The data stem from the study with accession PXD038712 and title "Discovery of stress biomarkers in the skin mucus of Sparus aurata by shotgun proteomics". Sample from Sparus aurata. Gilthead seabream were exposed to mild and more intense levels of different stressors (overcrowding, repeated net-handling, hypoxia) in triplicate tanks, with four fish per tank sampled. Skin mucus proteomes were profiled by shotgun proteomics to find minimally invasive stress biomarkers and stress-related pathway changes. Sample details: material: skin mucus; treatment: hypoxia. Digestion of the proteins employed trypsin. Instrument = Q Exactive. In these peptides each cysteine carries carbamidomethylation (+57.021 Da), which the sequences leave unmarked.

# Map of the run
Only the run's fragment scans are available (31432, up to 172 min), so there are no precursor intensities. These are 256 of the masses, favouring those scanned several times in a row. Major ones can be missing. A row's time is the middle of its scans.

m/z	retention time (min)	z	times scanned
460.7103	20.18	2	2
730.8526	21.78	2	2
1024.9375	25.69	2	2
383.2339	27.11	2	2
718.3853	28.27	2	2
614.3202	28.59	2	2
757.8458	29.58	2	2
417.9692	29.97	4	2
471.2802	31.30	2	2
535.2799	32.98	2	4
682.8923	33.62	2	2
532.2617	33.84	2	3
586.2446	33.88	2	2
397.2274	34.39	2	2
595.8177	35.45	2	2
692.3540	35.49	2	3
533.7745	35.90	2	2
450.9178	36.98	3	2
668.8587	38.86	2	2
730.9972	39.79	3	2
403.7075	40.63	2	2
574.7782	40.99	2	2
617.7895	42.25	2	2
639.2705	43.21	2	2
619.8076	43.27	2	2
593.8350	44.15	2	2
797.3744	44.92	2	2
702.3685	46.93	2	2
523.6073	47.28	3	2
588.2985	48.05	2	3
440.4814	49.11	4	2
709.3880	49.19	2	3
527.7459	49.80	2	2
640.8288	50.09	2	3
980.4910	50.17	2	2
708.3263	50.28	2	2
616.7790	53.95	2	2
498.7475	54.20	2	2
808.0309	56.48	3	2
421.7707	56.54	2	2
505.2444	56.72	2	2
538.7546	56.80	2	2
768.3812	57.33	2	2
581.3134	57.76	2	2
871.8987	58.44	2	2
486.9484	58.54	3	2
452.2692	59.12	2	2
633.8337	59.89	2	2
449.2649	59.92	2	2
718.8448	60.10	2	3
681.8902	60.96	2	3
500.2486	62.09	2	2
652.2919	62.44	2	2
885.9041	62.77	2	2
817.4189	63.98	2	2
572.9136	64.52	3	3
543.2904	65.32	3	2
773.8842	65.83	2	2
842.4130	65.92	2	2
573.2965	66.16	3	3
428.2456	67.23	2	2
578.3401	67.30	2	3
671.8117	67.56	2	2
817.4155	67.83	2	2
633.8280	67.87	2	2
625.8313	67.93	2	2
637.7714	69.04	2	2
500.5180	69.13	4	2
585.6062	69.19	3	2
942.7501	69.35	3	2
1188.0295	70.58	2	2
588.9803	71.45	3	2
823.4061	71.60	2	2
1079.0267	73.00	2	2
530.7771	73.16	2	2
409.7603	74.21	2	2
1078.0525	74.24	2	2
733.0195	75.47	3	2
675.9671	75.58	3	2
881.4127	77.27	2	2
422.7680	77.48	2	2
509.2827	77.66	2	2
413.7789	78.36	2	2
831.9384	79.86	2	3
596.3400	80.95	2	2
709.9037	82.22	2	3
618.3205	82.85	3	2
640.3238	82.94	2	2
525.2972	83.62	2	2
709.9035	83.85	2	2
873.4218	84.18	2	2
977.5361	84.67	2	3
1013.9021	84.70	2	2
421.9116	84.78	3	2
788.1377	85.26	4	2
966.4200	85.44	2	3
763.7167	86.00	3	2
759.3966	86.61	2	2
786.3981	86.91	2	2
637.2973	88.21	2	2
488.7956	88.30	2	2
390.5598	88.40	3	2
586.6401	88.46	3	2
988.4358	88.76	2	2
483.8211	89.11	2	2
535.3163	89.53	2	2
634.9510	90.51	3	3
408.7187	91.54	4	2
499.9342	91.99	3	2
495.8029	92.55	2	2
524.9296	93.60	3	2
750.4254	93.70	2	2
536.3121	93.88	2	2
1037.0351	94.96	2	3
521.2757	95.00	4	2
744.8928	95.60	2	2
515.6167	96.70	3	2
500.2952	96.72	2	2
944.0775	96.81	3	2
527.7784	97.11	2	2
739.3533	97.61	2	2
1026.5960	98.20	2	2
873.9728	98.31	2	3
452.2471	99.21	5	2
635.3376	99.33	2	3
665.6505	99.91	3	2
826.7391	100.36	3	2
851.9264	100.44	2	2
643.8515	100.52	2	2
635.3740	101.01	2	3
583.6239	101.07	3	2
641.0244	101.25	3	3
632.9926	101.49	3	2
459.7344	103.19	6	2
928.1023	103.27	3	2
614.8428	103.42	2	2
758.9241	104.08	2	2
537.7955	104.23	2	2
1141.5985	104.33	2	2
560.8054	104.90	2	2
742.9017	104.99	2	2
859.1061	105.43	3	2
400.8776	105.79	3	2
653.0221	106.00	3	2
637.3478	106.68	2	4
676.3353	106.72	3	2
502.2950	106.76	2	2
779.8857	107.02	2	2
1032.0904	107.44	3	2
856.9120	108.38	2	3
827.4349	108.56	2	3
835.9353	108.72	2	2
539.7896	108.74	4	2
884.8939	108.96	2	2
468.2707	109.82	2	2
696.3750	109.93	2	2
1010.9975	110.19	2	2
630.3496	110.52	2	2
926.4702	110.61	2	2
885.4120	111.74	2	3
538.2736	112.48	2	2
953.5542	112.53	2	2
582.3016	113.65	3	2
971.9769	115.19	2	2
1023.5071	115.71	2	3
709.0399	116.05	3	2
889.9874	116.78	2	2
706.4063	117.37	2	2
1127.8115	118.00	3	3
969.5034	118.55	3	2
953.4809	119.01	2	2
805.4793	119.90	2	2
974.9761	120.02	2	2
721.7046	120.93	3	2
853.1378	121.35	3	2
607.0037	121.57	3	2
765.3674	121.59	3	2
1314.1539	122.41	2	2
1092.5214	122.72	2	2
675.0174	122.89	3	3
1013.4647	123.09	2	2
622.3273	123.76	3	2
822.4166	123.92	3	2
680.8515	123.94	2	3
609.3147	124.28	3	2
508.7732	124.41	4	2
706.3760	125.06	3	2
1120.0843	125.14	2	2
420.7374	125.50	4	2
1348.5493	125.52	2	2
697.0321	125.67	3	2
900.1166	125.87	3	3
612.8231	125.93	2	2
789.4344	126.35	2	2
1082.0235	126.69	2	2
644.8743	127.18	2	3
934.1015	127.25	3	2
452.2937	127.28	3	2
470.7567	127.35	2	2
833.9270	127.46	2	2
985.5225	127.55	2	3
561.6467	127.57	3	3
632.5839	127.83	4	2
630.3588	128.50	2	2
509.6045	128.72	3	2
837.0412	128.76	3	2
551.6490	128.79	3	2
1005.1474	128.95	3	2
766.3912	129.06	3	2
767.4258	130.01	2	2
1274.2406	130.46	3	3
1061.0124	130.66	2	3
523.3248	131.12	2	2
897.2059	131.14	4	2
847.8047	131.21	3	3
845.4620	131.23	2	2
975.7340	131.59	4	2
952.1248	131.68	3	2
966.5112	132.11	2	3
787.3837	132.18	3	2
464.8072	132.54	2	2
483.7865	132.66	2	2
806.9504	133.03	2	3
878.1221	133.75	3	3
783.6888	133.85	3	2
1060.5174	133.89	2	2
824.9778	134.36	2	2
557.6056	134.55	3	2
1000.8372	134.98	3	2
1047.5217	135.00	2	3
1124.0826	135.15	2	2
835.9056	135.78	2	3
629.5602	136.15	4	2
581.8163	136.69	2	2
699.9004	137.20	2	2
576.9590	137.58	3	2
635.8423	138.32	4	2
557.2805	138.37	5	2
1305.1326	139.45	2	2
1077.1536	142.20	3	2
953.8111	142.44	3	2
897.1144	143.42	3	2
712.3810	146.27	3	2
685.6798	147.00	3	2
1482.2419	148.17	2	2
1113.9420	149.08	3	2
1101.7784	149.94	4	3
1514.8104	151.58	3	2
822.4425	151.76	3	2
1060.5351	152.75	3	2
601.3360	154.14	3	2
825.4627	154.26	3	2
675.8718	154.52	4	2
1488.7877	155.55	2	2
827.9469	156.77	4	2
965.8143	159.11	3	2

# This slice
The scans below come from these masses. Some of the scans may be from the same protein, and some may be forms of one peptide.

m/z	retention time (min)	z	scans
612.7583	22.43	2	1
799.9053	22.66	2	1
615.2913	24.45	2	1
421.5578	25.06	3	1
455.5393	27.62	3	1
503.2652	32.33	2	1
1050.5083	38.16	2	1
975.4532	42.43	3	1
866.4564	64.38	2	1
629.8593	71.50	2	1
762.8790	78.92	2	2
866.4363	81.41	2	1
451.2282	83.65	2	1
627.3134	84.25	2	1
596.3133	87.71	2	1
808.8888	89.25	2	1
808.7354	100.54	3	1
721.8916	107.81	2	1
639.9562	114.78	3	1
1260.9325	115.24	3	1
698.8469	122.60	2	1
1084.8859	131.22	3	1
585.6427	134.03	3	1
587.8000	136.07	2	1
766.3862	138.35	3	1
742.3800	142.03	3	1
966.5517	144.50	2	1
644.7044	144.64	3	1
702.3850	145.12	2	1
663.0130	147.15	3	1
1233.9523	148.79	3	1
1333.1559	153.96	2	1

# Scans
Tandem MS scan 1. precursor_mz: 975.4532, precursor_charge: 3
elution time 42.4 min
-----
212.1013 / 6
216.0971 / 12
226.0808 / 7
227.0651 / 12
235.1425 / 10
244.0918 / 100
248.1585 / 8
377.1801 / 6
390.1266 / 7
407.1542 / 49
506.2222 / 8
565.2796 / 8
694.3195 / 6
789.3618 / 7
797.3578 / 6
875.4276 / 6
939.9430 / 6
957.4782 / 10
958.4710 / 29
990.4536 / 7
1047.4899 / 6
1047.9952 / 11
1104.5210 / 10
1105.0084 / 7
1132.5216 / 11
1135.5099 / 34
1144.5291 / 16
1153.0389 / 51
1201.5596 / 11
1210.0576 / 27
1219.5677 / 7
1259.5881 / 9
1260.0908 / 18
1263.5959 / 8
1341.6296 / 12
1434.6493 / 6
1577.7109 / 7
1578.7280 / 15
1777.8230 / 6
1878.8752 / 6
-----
Peak labels:
ion	m/z
y2	248.16
y5	565.28
y6	694.32
y10	1135.51
y11	1263.60
y14	1577.71
y14^2	789.36
y16	1777.82
y17	1878.88
y17^2	939.94
y19^2	1047.49
y20^2	1104.52
y21^2	1153.04
y22^2	1210.06
y23^2	1259.59
b2	244.09
b3	407.15
b4	506.22
y21-NH3^2	1144.53
b2-H2O	226.08
b2-NH3	227.07
b3-NH3	390.13
a2	216.10
internal NP	212.10
internal YVN	377.18
y19^2+i	1048.00
y23^2+i	1260.09
What it could be: {"DQYVNPNSQTSLGQEKPSEQESTETK": "99%"}

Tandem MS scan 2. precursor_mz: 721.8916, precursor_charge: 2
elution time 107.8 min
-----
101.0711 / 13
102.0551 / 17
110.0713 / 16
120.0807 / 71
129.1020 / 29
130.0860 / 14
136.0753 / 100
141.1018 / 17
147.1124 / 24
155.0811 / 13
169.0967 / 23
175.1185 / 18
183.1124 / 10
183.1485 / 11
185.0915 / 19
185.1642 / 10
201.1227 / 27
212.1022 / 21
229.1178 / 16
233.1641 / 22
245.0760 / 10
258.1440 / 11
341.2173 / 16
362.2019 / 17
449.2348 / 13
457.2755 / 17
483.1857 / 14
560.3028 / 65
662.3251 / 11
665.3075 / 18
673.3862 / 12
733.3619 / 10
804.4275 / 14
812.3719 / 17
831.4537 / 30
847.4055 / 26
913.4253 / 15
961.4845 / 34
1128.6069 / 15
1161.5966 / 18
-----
Peak labels:
ion	m/z
y1	175.12
y8	961.48
y10	1161.60
b2	169.10
a2	141.10
immonium Q	101.07
What it could be: {"APLSISQWTIGNR": "90%"}
Likely interfering peptide: EVIDQETYDEISALPTSQK [z=3] - y1 147.11, b2 229.12, y3 362.20, y5 560.30, y6 673.39, y8 831.45

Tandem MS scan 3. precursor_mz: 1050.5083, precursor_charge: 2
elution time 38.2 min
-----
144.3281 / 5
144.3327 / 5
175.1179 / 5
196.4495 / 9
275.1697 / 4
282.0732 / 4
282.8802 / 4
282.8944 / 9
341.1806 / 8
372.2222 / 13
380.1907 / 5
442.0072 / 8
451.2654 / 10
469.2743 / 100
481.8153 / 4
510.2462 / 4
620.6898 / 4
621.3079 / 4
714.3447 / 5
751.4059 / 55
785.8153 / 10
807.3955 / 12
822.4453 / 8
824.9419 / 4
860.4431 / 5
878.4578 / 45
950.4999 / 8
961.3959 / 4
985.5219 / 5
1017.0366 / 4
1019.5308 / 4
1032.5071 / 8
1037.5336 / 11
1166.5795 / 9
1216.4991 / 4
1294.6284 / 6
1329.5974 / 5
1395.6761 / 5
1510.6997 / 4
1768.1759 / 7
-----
Peak labels:
ion	m/z
y3	275.17
y4	372.22
y5	469.27
y8	751.41
y9	822.45
y11	950.50
y12	1037.53
y13	1166.58
y14	1294.63
y15	1395.68
y16	1510.70
y12-H2O	1019.53
b14-H2O	1329.60
internal PGQP	380.19
What it could be: {"LSVSSNDTQESGAAPGQPPGAK as its M+2 isotope": "98%"}

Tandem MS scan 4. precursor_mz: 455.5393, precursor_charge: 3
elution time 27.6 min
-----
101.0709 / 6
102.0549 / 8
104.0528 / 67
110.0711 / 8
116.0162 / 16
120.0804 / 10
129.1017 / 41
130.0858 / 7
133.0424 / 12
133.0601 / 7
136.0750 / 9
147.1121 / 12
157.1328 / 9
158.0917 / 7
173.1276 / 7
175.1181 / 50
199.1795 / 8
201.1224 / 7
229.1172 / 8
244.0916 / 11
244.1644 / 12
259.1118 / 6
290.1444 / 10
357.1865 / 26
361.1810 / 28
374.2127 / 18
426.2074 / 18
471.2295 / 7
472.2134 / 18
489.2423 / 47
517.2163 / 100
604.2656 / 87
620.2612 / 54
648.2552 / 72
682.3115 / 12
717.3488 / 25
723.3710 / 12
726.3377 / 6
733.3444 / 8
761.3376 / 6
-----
Peak labels:
ion	m/z
y1	175.12
y2	290.14
y3	361.18
y4	489.24
y5	604.27
y6	717.35
b3	357.19
b4	517.22
b4^2	259.11
b5	648.26
b6	761.34
y1-NH3	158.09
y4-H2O	471.23
y4-NH3	472.21
a5	620.26
a6	733.34
internal LD-CO	201.12
internal LD	229.12
internal DQ	244.09
immonium Q	101.07
immonium E	102.05
immonium M	104.05
immonium C(cam)	133.04
What it could be: {"RAECMLDQADR": "99%"}

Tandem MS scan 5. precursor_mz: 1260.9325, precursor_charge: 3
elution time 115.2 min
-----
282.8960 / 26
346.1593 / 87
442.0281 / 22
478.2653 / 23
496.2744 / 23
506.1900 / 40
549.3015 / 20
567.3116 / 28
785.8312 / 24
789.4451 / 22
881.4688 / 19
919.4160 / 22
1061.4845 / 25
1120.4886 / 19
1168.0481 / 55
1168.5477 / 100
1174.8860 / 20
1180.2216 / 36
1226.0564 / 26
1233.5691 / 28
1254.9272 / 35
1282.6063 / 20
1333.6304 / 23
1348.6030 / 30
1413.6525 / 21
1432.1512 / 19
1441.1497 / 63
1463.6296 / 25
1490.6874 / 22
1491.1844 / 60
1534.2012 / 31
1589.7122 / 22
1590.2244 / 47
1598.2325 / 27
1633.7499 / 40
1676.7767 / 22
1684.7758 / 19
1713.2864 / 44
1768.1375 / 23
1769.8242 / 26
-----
Peak labels:
ion	m/z
y3	346.16
y4	506.19
y8	919.42
y10	1120.49
y11	1233.57
y12	1348.60
y13	1463.63
y19^2	1061.48
y21^2	1168.05
y26^2	1441.15
y27^2	1490.69
y28^2	1534.20
y29^2	1598.23
y30^2	1633.75
y26-H2O^2	1432.15
y29-NH3^2	1589.71
b5-H2O	496.27
b6-H2O	567.31
b9-H2O	881.47
precursor-NH3^3	1254.93
y21^2+i	1168.55
y27^2+i	1491.18
y29-NH3^2+i	1590.22
What it could be: {"EILGTAQSVGCTIDGRPPHDVIDDINSGKVECPTE as its M+1 isotope": "40%"}

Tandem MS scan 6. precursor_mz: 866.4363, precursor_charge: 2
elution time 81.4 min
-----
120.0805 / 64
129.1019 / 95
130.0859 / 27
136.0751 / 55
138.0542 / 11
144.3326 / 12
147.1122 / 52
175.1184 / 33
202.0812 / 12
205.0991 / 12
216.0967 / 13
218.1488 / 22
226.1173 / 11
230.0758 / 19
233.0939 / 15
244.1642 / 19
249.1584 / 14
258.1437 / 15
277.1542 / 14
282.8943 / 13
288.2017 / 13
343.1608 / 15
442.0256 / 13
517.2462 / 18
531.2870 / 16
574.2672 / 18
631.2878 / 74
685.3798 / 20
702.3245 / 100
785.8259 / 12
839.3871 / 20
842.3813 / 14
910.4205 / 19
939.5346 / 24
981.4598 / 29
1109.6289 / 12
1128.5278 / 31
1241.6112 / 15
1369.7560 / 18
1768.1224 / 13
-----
Peak labels:
ion	m/z
y1	147.11
y2	218.15
y8	839.39
y9	910.42
y10	981.46
y11	1128.53
y12	1241.61
y1-H2O	129.10
y1-NH3	130.09
immonium F	120.08
immonium Y	136.08
What it could be: {"KFNTLFAAGNYSEAAK": "90%"}

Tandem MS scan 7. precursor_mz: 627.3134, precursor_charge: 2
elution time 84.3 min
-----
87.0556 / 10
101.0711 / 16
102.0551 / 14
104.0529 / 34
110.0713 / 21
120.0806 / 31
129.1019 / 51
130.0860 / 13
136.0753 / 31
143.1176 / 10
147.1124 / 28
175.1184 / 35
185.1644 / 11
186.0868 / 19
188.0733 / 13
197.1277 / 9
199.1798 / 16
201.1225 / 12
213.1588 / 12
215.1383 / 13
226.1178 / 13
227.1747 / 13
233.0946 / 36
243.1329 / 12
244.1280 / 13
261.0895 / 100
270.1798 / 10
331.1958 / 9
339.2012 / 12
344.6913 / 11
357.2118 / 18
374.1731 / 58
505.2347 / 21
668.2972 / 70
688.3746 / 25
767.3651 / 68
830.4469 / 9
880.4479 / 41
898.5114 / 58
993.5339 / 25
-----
Peak labels:
ion	m/z
y1	175.12
y4	505.23
y5	668.30
y6	767.37
y7	880.45
y8	993.53
b2	261.09
b3	374.17
a2	233.09
internal LV-CO	185.16
internal LL-CO	199.18
internal LV	213.16
internal EL-CO	215.14
internal LL	227.17
internal EL	243.13
immonium Q	101.07
immonium E	102.06
immonium M	104.05
immonium Y	136.08
What it could be: {"MELLVYSQDR": "99%"}

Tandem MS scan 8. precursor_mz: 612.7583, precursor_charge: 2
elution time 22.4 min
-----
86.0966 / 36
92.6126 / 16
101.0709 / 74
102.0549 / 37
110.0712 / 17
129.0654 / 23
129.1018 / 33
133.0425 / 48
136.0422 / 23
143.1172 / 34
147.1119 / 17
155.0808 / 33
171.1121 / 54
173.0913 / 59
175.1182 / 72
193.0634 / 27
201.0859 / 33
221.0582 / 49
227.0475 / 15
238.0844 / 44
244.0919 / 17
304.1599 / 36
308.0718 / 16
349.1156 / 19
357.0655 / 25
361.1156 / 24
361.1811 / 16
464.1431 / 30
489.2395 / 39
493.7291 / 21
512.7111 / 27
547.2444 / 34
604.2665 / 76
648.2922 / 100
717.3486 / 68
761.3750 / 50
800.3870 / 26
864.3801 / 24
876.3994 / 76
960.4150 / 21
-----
Relative to scan 4, the neutral mass is about 140.09 Da lighter. Recurring here: that scan's y1, y3, y4, y5 and y6.
Peak labels:
ion	m/z
y1	175.12
y3	361.18
y4	489.24
y5	604.27
y6	717.35
y7	864.38
y8^2	512.71
b2	201.09
b3	361.12
y7-CH4SO	800.39
y8-CH4SO	960.42
a2	173.09
immonium L/I	86.10
immonium Q	101.07
immonium E	102.05
immonium C(cam)	133.04
What it could be: {"AECM[Oxidation]LDQADR": "90%"}

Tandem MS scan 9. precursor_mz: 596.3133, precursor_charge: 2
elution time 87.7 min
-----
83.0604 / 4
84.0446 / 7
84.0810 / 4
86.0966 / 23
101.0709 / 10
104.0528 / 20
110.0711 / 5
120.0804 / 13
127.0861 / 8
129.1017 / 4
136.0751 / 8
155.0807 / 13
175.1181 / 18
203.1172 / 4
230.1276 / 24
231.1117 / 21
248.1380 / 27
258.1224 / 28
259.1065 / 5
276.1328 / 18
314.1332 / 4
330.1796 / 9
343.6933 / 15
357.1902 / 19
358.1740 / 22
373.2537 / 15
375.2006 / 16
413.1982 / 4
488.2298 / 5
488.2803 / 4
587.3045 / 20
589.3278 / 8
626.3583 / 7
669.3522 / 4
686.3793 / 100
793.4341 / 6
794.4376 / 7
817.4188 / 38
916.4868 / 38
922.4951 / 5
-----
Peak labels:
ion	m/z
y1	175.12
y3	373.25
y4	488.28
y5	589.33
y6	686.38
y6^2	343.69
y7	817.42
y8	916.49
b2	276.13
b3	375.20
y6-NH3	669.35
b2-H2O	258.12
b2-NH3	259.11
b3-H2O	357.19
b3-NH3	358.17
b4-H2O	488.23
a1	101.07
a2	248.14
precursor-H2O^2	587.30
internal PTD	314.13
internal PTDV	413.20
immonium Q-NH3	84.04
immonium M	104.05
immonium F	120.08
What it could be: {"QFVMPTDVVR": "99%"}

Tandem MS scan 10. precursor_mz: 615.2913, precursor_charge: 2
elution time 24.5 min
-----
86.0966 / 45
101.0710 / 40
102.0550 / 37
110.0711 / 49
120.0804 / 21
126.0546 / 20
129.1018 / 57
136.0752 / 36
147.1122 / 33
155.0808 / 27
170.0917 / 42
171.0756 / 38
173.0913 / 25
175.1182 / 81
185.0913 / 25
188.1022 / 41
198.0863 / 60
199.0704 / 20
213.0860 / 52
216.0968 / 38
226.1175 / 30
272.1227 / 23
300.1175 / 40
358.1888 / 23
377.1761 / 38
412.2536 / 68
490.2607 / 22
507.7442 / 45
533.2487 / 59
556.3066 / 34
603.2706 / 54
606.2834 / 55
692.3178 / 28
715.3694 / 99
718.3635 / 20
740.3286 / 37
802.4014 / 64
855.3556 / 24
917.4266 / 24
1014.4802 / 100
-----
Peak labels:
ion	m/z
y1	175.12
y3	377.18
y4	490.26
y6	715.37
y6^2	358.19
y7	802.40
y8	917.43
y9	1014.48
y9^2	507.74
b2	216.10
b2-H2O	198.09
b2-NH3	199.07
a1	101.07
a2	188.10
precursor-H2O^2	606.28
internal SP	185.09
internal PD	213.09
internal PQ	226.12
internal SPD	300.12
immonium L/I	86.10
What it could be: {"QSPDSPQLSDR": "99%"}

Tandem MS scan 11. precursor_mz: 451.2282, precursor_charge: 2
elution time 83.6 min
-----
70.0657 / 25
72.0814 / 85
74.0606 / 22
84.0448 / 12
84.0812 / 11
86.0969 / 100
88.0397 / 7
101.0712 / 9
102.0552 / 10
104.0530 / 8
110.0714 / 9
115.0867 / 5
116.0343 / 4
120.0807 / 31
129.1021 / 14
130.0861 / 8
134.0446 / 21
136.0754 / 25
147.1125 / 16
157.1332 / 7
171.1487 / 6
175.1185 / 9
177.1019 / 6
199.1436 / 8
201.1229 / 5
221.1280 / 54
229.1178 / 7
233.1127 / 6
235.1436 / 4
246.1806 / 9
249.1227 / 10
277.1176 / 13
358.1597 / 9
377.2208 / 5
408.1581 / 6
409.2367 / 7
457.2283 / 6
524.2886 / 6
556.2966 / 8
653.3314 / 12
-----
Peak labels:
ion	m/z
y1	147.11
y2	246.18
y3	377.22
y4	524.29
y5	653.33
b2	249.12
y1-H2O	129.10
y1-NH3	130.09
a1	74.06
a2	221.13
internal FE	277.12
internal EFM	408.16
immonium V	72.08
immonium E-H2O	84.04
immonium K-NH3	84.08
immonium E	102.06
immonium M	104.05
immonium F	120.08
What it could be: {"TFEFMVK": "99%"}

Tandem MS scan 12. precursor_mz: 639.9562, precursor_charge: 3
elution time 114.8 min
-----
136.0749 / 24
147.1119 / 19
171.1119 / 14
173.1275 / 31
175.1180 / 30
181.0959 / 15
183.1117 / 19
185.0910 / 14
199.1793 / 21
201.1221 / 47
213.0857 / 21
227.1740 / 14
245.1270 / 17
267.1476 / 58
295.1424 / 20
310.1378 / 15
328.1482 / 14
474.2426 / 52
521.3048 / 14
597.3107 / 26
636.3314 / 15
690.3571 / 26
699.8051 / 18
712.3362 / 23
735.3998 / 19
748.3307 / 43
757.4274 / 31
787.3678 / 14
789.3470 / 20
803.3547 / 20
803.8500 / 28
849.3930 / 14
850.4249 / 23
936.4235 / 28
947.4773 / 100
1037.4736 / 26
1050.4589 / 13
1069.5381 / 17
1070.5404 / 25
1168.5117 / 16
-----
Peak labels:
ion	m/z
y1	175.12
y4	597.31
y5	712.34
y6	849.39
y7	936.42
y8	1037.47
y9	1168.51
y11^2	699.81
y12^2	748.33
b2	295.14
y13-H2O^2	803.35
y13-NH3^2	803.85
a2	267.15
internal PTE-H2O	310.14
internal PTE	328.15
What it could be: {"FFQPTEMTSHDFFQR": "99%"}
Likely interfering peptide: ISMPDVDFNLK [z=2] - y1 147.11, b2 201.12, y4 521.30, y5 636.33, y6 735.40, y7 850.42, y8 947.48

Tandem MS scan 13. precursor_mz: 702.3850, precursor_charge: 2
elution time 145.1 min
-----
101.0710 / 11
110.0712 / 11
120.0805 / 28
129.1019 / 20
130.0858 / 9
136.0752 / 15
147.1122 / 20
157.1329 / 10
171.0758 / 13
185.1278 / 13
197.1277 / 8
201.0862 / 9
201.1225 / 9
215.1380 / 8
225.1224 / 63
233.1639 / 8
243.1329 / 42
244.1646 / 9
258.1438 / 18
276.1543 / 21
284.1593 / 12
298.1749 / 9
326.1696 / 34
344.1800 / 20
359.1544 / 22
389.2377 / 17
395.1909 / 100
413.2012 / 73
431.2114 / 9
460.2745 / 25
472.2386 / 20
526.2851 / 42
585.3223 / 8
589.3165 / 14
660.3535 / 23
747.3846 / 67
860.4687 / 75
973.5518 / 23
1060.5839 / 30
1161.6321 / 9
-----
Peak labels:
ion	m/z
y1	147.11
y2	276.15
y3	389.24
y4	460.27
y5	589.32
y6	660.35
y7	747.38
y8	860.47
y9	973.55
y10	1060.58
y11	1161.63
b2	243.13
b3	344.18
b4	431.21
y1-H2O	129.10
y1-NH3	130.09
y2-H2O	258.14
b2-H2O	225.12
b3-H2O	326.17
b4-H2O	413.20
b5-H2O	526.29
a2	215.14
internal AI-CO	157.13
internal AI	185.13
internal AE	201.09
internal SI	201.12
internal SAEA	359.15
What it could be: {"[Acetyl]-SLTSILSAEAIEK": "99%"}

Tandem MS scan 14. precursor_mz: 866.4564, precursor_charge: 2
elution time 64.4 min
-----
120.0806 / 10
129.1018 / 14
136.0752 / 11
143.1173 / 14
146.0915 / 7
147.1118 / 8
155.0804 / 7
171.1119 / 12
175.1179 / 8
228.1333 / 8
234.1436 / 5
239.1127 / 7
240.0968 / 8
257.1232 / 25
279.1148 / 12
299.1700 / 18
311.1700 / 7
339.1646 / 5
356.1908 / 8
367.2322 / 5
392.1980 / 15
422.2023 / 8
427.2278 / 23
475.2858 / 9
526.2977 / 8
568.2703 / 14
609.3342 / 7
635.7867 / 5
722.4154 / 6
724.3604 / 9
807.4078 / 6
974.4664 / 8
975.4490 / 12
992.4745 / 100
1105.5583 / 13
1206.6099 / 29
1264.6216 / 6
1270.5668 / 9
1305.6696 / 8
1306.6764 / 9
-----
Peak labels:
ion	m/z
y1	147.11
y5	568.27
y7	724.36
y10	992.47
y11	1105.56
y12	1206.61
y13	1305.67
b2	171.11
b3	299.17
b4	427.23
b5	526.30
y1-H2O	129.10
y10-H2O	974.47
y10-NH3	975.45
b6-H2O	609.33
b7-H2O	722.42
a2	143.12
internal PG	155.08
internal VQ	228.13
internal QQ	257.12
internal VQQ	356.19
immonium Y	136.08
y13+i	1306.68
What it could be: {"AVQQVTLPGNGVGYSNK": "99%"}

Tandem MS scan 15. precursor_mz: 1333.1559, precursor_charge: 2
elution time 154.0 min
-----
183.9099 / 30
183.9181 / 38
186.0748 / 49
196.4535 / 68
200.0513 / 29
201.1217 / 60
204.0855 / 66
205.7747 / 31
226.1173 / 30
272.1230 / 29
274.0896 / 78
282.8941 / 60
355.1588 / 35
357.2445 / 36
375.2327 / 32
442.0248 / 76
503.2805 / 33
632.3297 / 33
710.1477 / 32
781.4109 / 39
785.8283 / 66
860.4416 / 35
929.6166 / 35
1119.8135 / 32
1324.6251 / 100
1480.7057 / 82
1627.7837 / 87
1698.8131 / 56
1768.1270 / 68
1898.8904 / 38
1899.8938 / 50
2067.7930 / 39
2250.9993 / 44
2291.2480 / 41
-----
Peak labels:
ion	m/z
y3	375.23
y5	632.33
y7	860.44
y11	1324.63
y13	1480.71
y14	1627.78
y15	1698.81
y17	1898.89
b2	201.12
b18-H2O	1899.89
internal AEA	272.12
What it could be: {"SLTLGYMAEAFGVSTEFIDQELSR as its M+1 isotope": "90%"}

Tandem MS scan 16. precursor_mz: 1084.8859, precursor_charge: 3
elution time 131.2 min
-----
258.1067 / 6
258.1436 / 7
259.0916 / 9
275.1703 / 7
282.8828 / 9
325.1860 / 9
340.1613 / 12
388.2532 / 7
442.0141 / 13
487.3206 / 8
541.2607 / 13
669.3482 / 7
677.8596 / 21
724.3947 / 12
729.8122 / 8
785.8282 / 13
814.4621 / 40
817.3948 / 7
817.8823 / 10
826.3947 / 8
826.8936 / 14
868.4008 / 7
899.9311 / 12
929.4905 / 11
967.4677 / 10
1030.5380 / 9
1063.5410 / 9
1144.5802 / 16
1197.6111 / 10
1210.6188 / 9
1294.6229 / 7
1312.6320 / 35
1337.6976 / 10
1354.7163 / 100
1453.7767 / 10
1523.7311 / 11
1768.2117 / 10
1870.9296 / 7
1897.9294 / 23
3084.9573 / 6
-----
Peak labels: -
What it could be: unidentified

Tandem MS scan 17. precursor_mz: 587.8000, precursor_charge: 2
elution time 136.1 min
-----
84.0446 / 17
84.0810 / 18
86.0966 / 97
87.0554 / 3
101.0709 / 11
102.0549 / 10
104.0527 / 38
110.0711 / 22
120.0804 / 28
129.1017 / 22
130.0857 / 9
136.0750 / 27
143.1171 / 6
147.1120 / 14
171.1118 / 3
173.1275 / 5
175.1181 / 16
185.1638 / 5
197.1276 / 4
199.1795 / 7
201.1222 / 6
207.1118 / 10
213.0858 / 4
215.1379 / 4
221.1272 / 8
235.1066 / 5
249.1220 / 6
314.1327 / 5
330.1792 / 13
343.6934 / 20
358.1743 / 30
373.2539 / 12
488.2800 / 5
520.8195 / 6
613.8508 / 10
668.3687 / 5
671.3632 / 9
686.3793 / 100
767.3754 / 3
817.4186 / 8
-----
Relative to scan 9, the neutral mass is about 17.03 Da lighter. The peaks in common include scan 9's y1, y3, y4, y6, y6^2 and y7. Shifted by that mass: scan 9's b3 to 358.17.
Peak labels:
ion	m/z
y1	175.12
y3	373.25
y4	488.28
y6	686.38
y6^2	343.69
y7	817.42
b3	358.17
y6-H2O	668.37
a1	84.04
a3	330.18
internal PTD	314.13
immonium Q	101.07
immonium M	104.05
immonium F	120.08
What it could be: {"[Gln->pyro-Glu]-QFVMPTDVVR": "99%"}

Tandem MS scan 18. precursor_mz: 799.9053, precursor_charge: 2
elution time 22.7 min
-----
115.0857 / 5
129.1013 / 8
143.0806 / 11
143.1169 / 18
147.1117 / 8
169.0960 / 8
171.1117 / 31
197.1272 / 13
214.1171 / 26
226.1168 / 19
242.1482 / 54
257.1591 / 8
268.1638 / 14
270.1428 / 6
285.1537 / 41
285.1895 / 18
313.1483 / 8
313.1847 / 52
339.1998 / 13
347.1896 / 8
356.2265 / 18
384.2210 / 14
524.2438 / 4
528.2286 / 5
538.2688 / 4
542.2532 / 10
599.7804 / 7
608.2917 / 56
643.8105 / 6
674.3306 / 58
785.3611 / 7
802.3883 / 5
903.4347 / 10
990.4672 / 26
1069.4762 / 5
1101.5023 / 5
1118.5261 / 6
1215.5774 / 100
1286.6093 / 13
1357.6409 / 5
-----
Peak labels:
ion	m/z
y1	147.11
y3	347.19
y6	674.33
y7	802.39
y8	903.43
y9	990.47
y10	1118.53
y11	1215.58
y11^2	608.29
y12	1286.61
y12^2	643.81
y13	1357.64
b2	171.11
b3	242.15
b4	313.18
b5	384.22
y1-H2O	129.10
y7-NH3	785.36
y10-NH3	1101.50
y11-NH3^2	599.78
a2	143.12
a4	285.19
a5	356.23
internal AA-CO	115.09
internal AA	143.08
internal AP	169.10
internal AAA	214.12
internal PQ	226.12
internal PQS	313.15
internal PTEAE	528.23
internal PQSTQ	542.25
What it could be: {"AVAAAPQSTQPTEAEK": "99%"}

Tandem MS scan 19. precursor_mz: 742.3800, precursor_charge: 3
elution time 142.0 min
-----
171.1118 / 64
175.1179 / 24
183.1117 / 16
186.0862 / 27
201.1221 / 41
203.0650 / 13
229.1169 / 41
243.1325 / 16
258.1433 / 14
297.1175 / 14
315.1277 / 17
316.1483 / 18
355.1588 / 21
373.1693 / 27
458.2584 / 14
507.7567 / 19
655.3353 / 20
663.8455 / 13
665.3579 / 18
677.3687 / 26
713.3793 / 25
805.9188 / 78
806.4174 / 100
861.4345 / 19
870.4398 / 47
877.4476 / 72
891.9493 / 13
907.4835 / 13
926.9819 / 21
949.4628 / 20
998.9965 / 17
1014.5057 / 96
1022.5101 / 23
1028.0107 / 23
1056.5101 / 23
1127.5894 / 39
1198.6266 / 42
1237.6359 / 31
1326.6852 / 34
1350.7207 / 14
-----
Peak labels:
ion	m/z
y1	175.12
y5	665.36
y7	907.48
y8	1022.51
y10	1237.64
y11	1350.72
y15^2	891.95
y16^2	949.46
y17^2	999.00
y18^2	1056.51
b2	229.12
a2	201.12
internal KDE-H2O	355.16
internal KDE	373.17
What it could be: {"IDVDNNGFISKDELTELFR": "90%"}

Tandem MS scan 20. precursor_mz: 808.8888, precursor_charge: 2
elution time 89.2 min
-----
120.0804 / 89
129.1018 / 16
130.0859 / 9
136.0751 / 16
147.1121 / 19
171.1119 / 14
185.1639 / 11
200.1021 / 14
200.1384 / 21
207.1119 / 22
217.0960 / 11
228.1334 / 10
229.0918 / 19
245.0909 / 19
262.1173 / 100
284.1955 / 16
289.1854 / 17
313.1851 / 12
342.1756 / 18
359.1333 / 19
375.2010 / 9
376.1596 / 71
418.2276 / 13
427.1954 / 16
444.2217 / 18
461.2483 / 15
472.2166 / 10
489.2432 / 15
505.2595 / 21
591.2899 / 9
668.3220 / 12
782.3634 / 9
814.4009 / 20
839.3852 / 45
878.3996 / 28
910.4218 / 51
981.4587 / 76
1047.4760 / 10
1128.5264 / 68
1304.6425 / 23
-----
Peak labels:
ion	m/z
y1	147.11
y3	289.19
y4	418.23
y5	505.26
y6	668.32
y7	782.36
y8	839.39
y9	910.42
y10	981.46
y11	1128.53
b2	262.12
b3	376.16
b4	489.24
y1-H2O	129.10
y1-NH3	130.09
y2-H2O	200.14
b2-NH3	245.09
b3-NH3	359.13
b4-NH3	472.22
a4	461.25
internal AAG	200.10
internal NL	228.13
internal NN	229.09
internal NNL	342.18
internal NLF	375.20
immonium F	120.08
immonium Y	136.08
What it could be: {"FNNLFAAGNYSEAAK": "99%"}

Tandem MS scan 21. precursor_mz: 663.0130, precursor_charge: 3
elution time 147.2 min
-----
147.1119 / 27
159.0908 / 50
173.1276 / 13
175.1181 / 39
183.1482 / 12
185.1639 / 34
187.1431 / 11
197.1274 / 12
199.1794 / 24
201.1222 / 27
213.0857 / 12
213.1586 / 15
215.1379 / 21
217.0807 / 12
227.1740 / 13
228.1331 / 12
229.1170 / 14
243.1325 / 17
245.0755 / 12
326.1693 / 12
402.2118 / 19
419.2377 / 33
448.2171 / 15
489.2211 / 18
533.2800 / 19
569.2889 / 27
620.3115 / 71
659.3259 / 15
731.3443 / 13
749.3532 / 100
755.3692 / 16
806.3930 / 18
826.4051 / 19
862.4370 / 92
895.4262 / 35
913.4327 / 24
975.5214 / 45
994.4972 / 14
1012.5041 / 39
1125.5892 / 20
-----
Peak labels:
ion	m/z
y1	175.12
y3	419.24
y4	533.28
y5	620.31
y6	749.35
y7	862.44
y8	975.52
b5	569.29
b6	755.37
b7	826.41
b8	913.43
b9	1012.50
b10	1125.59
y3-NH3	402.21
y6-H2O	731.34
b8-H2O	895.43
b8-H2O^2	448.22
b9-H2O	994.50
internal VL-CO	185.16
internal LL-CO	199.18
internal DL-CO	201.12
internal DP	213.09
internal VL	213.16
internal LE-CO	215.14
internal ES	217.08
internal LL	227.17
internal DL	229.12
internal LE	243.13
internal PDL	326.17
immonium W	159.09
What it could be: {"KDPDLWASVLLESNPFR": "99%"}

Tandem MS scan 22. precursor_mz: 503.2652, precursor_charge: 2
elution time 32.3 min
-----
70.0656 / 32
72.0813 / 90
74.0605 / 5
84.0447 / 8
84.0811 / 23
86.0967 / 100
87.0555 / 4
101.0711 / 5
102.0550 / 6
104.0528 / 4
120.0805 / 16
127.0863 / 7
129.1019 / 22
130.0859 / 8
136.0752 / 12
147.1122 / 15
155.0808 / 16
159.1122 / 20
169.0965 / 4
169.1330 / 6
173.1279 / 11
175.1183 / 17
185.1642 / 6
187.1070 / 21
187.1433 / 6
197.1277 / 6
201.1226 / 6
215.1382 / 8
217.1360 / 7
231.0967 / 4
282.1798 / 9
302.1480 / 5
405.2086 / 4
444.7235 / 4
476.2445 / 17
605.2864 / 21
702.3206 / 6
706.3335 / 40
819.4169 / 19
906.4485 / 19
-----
Peak labels:
ion	m/z
y1	175.12
y3	405.21
y4	476.24
y5	605.29
y6	706.33
y7	819.42
y8	906.45
b2	187.11
y8-H2O^2	444.72
b2-H2O	169.10
b3-H2O	282.18
a2	159.11
internal SL-CO	173.13
internal LT-CO	187.14
internal LT-H2O	197.13
internal SL	201.12
internal LT	215.14
internal TE	231.10
immonium V	72.08
immonium T	74.06
immonium E-H2O	84.04
immonium L/I	86.10
immonium E	102.06
What it could be: {"VSLTEATER": "99%"}

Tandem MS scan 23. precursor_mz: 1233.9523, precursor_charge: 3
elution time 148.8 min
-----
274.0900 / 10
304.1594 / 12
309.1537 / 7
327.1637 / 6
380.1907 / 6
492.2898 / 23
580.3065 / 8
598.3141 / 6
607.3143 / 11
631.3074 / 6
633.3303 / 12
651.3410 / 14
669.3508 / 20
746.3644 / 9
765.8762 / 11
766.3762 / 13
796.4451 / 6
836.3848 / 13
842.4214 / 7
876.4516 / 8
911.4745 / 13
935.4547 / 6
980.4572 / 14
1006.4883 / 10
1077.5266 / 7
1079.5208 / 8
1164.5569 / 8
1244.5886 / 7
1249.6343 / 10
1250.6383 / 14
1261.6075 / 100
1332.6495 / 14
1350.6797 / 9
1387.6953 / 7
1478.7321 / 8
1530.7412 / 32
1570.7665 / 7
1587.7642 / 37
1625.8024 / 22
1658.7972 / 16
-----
Peak labels:
ion	m/z
y4	492.29
y5	607.31
y5^2	304.16
y7	836.38
y8	935.45
y9	1006.49
y10	1077.53
y11	1164.56
y12	1261.61
y12^2	631.31
y13	1332.65
y15	1530.74
y15^2	765.88
y16	1587.76
y17	1658.80
b7	598.31
b8	669.35
y12-NH3	1244.59
b7-H2O	580.31
b8-H2O	651.34
internal APAS	327.16
y15^2+i	766.38
What it could be: {"STAPLGAAPASAGSLLVDVFSEAGPTAPSAAVNDDGFLR": "90%"}

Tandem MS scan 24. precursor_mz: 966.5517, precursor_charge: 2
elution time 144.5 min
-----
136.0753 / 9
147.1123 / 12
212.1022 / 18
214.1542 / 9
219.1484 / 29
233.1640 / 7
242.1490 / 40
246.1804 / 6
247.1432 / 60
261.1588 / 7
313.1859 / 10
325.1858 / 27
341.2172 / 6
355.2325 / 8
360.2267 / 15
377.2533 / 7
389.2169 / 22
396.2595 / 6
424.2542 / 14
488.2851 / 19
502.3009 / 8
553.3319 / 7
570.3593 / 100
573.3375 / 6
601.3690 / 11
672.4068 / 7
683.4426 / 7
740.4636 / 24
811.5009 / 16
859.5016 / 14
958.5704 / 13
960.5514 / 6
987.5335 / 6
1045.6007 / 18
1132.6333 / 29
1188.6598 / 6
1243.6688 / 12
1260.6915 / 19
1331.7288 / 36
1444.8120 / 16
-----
Peak labels:
ion	m/z
y1	147.11
y2	246.18
y5	570.36
y6	683.44
y7	740.46
y8	811.50
y9	958.57
y10	1045.60
y11	1132.63
y12	1260.69
y13	1331.73
y14	1444.81
b2	247.14
b3	360.23
b4	488.29
b5	601.37
b6	672.41
y5-NH3	553.33
y12-NH3	1243.67
a2	219.15
internal PN	212.10
internal IQ-CO	214.15
internal FI-CO	233.16
internal IQ	242.15
internal FI	261.16
internal QLA	313.19
internal LPN	325.19
internal IQL	355.23
internal FIQ	389.22
internal PNLV	424.25
internal FIQL	502.30
What it could be: {"VFIQLAQSSFAGLPNLVK": "99%"}

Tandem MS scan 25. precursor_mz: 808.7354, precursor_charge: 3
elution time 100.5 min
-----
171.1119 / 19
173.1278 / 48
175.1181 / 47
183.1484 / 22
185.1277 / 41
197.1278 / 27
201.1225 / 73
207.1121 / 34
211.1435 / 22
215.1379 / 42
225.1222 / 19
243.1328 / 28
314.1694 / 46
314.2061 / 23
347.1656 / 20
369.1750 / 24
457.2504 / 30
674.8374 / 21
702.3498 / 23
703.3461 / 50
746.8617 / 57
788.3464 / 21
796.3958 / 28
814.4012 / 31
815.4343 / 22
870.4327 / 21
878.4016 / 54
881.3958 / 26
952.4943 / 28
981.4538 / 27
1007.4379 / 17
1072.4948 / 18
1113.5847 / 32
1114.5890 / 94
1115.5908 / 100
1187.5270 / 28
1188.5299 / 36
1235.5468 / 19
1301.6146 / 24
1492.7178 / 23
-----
Peak labels:
ion	m/z
y1	175.12
y3	347.17
y6	702.35
y7	815.43
y8	952.49
y12^2	674.84
y13^2	703.35
y14	1492.72
y14^2	746.86
y15^2	796.40
b2	185.13
b3	314.17
b7-H2O	814.40
What it could be: {"LAELEEFVSGPNNAHIQQVGDR as its M+1 isotope": "99%"}

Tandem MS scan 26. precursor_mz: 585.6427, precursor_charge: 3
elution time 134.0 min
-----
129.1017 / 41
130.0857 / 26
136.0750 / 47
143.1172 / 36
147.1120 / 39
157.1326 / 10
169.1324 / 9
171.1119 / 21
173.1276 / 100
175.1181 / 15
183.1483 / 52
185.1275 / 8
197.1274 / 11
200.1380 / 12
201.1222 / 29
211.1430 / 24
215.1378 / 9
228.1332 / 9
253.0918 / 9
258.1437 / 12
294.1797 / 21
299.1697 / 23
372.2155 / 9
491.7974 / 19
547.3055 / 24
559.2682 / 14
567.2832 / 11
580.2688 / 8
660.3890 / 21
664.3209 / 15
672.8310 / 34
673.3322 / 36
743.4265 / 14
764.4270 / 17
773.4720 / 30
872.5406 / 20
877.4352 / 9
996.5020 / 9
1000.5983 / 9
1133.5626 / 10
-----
Peak labels:
ion	m/z
y1	147.11
y2	294.18
y8	996.50
y9	1133.56
y9^2	567.28
y11^2	672.83
b2	201.12
y1-H2O	129.10
y1-NH3	130.09
y11-NH3^2	664.32
a2	173.13
y11^2+i	673.33
What it could be: {"SLPLPNHDTMELLFK": "90%"}

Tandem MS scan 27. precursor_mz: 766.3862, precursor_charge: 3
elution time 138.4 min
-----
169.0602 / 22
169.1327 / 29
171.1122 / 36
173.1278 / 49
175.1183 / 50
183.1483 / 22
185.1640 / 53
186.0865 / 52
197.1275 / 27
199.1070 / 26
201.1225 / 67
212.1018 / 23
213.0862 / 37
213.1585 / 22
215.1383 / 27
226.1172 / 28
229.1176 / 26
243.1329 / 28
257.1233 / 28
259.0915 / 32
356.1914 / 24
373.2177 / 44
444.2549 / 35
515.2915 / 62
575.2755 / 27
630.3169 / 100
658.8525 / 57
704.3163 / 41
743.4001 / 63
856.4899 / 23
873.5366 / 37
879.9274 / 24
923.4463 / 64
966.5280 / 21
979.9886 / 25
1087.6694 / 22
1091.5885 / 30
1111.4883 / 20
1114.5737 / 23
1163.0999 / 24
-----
Peak labels:
ion	m/z
y1	175.12
y3	373.22
y4	444.25
y5	515.29
y6	630.32
y7	743.40
y8	856.49
y10	1114.57
b2	259.09
y3-NH3	356.19
What it could be: {"EEPKLEGAESLEELLDAAPTR": "90%"}

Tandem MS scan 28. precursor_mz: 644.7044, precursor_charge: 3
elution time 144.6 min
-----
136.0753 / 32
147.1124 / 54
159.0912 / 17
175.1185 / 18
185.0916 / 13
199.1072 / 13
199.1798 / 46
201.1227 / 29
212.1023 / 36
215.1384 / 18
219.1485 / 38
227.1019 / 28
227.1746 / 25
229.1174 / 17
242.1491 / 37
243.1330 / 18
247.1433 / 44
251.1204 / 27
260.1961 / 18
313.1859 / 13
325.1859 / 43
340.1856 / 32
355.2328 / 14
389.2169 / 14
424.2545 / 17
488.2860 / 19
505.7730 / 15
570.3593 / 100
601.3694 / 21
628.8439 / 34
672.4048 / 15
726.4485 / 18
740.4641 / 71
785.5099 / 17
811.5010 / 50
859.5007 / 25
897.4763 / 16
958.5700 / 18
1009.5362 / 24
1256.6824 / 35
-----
The same neutral mass as scan 24, in a different charge state and at about the same time. Shared peaks include scan 24's b4, b5, b6, y1, y5, y7, y8 and y9.
Peak labels:
ion	m/z
y1	147.11
y5	570.36
y7	740.46
y8	811.50
y9	958.57
b2	247.14
b4	488.29
b5	601.37
b6	672.40
a2	219.15
internal AGL	242.15
internal QLA	313.19
internal LPN	325.19
internal IQL	355.23
internal FIQ	389.22
internal PNLV	424.25
What it could be: {"VFIQLAQSSFAGLPNLVK": "99%"}

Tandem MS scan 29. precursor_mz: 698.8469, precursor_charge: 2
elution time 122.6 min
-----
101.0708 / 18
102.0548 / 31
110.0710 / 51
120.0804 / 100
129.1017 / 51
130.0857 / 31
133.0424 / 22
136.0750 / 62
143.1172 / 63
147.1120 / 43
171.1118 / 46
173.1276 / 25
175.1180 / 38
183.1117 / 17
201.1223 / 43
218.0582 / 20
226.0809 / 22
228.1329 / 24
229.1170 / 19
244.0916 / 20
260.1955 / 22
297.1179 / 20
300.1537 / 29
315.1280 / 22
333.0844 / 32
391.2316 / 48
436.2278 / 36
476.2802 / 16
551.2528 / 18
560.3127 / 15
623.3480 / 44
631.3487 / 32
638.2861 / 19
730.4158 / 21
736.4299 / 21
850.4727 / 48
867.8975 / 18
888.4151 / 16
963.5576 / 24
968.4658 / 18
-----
Peak labels:
ion	m/z
y1	175.12
y4	476.28
y5	623.35
y6	736.43
y7	850.47
y8	963.56
b2	218.06
b3	333.08
a1	133.04
immonium F	120.08
What it could be: {"CGDTLNIFSTLR": "99%"}

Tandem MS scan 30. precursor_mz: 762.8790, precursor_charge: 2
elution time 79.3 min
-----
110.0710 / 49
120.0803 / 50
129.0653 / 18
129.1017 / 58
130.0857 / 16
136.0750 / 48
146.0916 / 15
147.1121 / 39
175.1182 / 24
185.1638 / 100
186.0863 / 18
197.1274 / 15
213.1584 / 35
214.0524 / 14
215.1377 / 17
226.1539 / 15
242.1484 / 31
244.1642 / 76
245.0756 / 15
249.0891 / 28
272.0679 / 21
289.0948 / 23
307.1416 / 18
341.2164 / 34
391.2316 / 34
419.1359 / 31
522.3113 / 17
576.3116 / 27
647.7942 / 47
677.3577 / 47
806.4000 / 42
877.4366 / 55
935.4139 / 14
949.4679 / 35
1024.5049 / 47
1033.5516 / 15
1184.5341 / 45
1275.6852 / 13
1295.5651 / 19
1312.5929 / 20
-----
Peak labels:
ion	m/z
y1	147.11
y2	244.16
y3	391.23
y5	576.31
y6	677.36
y7	806.40
y8	877.44
y9	1024.50
y10	1184.53
y11	1312.59
b2	213.16
b3	341.22
y1-H2O	129.10
y1-NH3	130.09
y2-H2O	226.15
y11-NH3	1295.57
y11-H2O^2	647.79
a2	185.16
internal GQ	186.09
internal IQ	242.15
internal QC	289.09
immonium F	120.08
What it could be: {"VIQCFAETGQFPK": "99%"}

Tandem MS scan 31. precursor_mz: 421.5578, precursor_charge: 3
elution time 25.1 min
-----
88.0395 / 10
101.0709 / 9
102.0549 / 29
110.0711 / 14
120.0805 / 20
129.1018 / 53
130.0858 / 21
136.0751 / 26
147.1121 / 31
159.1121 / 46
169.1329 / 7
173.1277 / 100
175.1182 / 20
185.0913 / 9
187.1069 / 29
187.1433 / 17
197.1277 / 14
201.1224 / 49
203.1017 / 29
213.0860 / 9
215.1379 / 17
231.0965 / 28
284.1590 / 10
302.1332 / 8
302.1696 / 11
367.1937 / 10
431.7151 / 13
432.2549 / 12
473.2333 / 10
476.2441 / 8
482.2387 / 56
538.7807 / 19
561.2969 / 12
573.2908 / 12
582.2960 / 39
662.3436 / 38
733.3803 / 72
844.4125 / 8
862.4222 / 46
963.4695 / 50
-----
Compared with scan 22, this peptide measures about 257.14 Da heavier. The peaks in common include that scan's b2. Shifted by that mass: that scan's y1 to 432.25 (y3 here), y3 to 662.34 (y5 here), y4 to 733.38 (y6 here), y5 to 862.42 (y7 here), y6 to 963.47 (y8 here).
Peak labels:
ion	m/z
y1	147.11
y3	432.25
y4	561.30
y5	662.34
y6	733.38
y6^2	367.19
y7	862.42
y7^2	431.72
y8	963.47
y8^2	482.24
y9^2	538.78
y10^2	582.30
b2	187.11
y1-H2O	129.10
y1-NH3	130.09
y7-H2O	844.41
y8-H2O^2	473.23
y10-H2O^2	573.29
a2	159.11
internal SL-CO	173.13
internal LT-CO	187.14
internal LT-H2O	197.13
internal SL	201.12
internal TE-CO	203.10
internal TE-H2O	213.09
internal LT	215.14
internal TE	231.10
internal SLT-H2O	284.16
internal TEA	302.13
internal SLT	302.17
immonium E	102.05
What it could be: {"VSLTEATEREK": "99%"}

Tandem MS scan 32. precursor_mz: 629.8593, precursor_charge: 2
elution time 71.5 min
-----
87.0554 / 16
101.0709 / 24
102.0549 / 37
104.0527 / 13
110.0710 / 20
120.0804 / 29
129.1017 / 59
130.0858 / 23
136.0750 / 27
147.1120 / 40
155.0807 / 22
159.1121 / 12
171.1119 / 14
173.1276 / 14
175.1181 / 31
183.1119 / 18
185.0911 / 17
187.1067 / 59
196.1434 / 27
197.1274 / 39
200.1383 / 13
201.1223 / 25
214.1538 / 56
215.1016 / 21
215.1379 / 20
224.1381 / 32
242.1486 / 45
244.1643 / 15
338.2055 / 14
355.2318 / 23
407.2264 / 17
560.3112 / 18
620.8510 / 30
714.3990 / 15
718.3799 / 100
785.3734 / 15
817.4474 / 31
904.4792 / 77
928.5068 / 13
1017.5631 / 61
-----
Peak labels:
ion	m/z
y1	175.12
y5	560.31
y7	718.38
y8	817.45
y9	904.48
y10	1017.56
b2	242.15
b3	355.23
b2-H2O	224.14
b3-NH3	338.21
a1	101.07
a2	214.15
precursor-H2O^2	620.85
internal SV-CO	159.11
internal GL	171.11
internal LS-CO	173.13
internal LS-H2O	183.11
internal SV	187.11
internal LS	201.12
What it could be: {"QLLSVSASGLQR": "99%"}

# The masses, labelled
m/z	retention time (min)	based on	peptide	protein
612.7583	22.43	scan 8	AECM[Oxidation]LDQADR	LCP1
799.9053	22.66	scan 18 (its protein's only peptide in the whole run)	AVAAAPQSTQPTEAEK	alpk1 (rests on one peptide)
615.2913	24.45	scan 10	QSPDSPQLSDR	arhgap27l
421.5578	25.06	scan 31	VSLTEATEREK	MX1
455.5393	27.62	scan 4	RAECMLDQADR	LCP1
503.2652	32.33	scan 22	VSLTEATER	MX1
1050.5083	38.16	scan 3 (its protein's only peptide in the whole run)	LSVSSNDTQESGAAPGQPPGAK as its M+2 isotope	ARFGEF1 (rests on one peptide)
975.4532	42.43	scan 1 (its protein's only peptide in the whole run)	DQYVNPNSQTSLGQEKPSEQESTETK	ARFGEF1 (rests on one peptide)
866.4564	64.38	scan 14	AVQQVTLPGNGVGYSNK	Olfactomedin-like (A0A671WGU0)
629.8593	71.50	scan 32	QLLSVSASGLQR	NUP58
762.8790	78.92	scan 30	VIQCFAETGQFPK	cltca
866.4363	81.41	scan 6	KFNTLFAAGNYSEAAK	a variant or close relative of cltca
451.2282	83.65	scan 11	TFEFMVK	MX1
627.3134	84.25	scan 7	MELLVYSQDR	MX1
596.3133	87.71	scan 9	QFVMPTDVVR	LCP1
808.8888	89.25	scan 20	FNNLFAAGNYSEAAK	cltca
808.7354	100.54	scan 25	LAELEEFVSGPNNAHIQQVGDR as its M+1 isotope	a variant or close relative of cltca
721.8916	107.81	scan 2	APLSISQWTIGNR	MX1
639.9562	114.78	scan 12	FFQPTEMTSHDFFQR	AP2A1
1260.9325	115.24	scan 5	EILGTAQSVGCTIDGRPPHDVIDDINSGKVECPTE as its M+1 isotope (only a guess)	RPL12, if the peptide is right
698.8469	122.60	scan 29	CGDTLNIFSTLR	a variant or close relative of MX1
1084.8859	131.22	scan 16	unknown	-
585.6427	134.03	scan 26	SLPLPNHDTMELLFK	arhgap27l
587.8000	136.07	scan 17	[Gln->pyro-Glu]-QFVMPTDVVR	LCP1
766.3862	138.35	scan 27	EEPKLEGAESLEELLDAAPTR	DIAPH1
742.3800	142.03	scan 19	IDVDNNGFISKDELTELFR	LCP1
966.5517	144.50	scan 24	VFIQLAQSSFAGLPNLVK	MX1
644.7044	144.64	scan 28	VFIQLAQSSFAGLPNLVK	MX1
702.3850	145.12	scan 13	[Acetyl]-SLTSILSAEAIEK	pvalb9
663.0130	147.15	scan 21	KDPDLWASVLLESNPFR	cltca
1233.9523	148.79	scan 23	STAPLGAAPASAGSLLVDVFSEAGPTAPSAAVNDDGFLR	AP2A1
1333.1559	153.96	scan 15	SLTLGYMAEAFGVSTEFIDQELSR as its M+1 isotope	PSMD6

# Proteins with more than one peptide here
- Scans 1 and 3: 2 peptides of ARF guanine nucleotide exchange factor 1 (ARFGEF1, A0A671YJR3). These scans cover residues 357-378 and 593-618 of its 1825 residues.
- Scans 2, 7, 11, 22, 24, 28, 29 and 31: 7 peptides of Interferon-induced GTP-binding protein Mx (MX1, A0A671ULV6) or of its close relatives.
- Scans 4, 8, 9, 17 and 19: 4 peptides of Lymphocyte cytosolic protein 1 (L-plastin) (LCP1, A0A671TQQ4). These scans cover residues 22-40, 327-337 and 342-351 of its 508 residues.
- Scans 6, 20, 21, 25 and 30: 5 peptides of Clathrin heavy chain (cltca, A0A671V0B5) or of its close relatives.
- Scans 10 and 26: 2 peptides of Rho GTPase activating protein 27, like (arhgap27l, A0A671WHQ9). These scans cover residues 626-636 and 959-973 of its 1035 residues.
- Scans 12 and 23: 2 peptides of AP-2 complex subunit alpha (AP2A1, A0A671YEG3). These scans cover residues 672-710 and 870-884 of its 983 residues.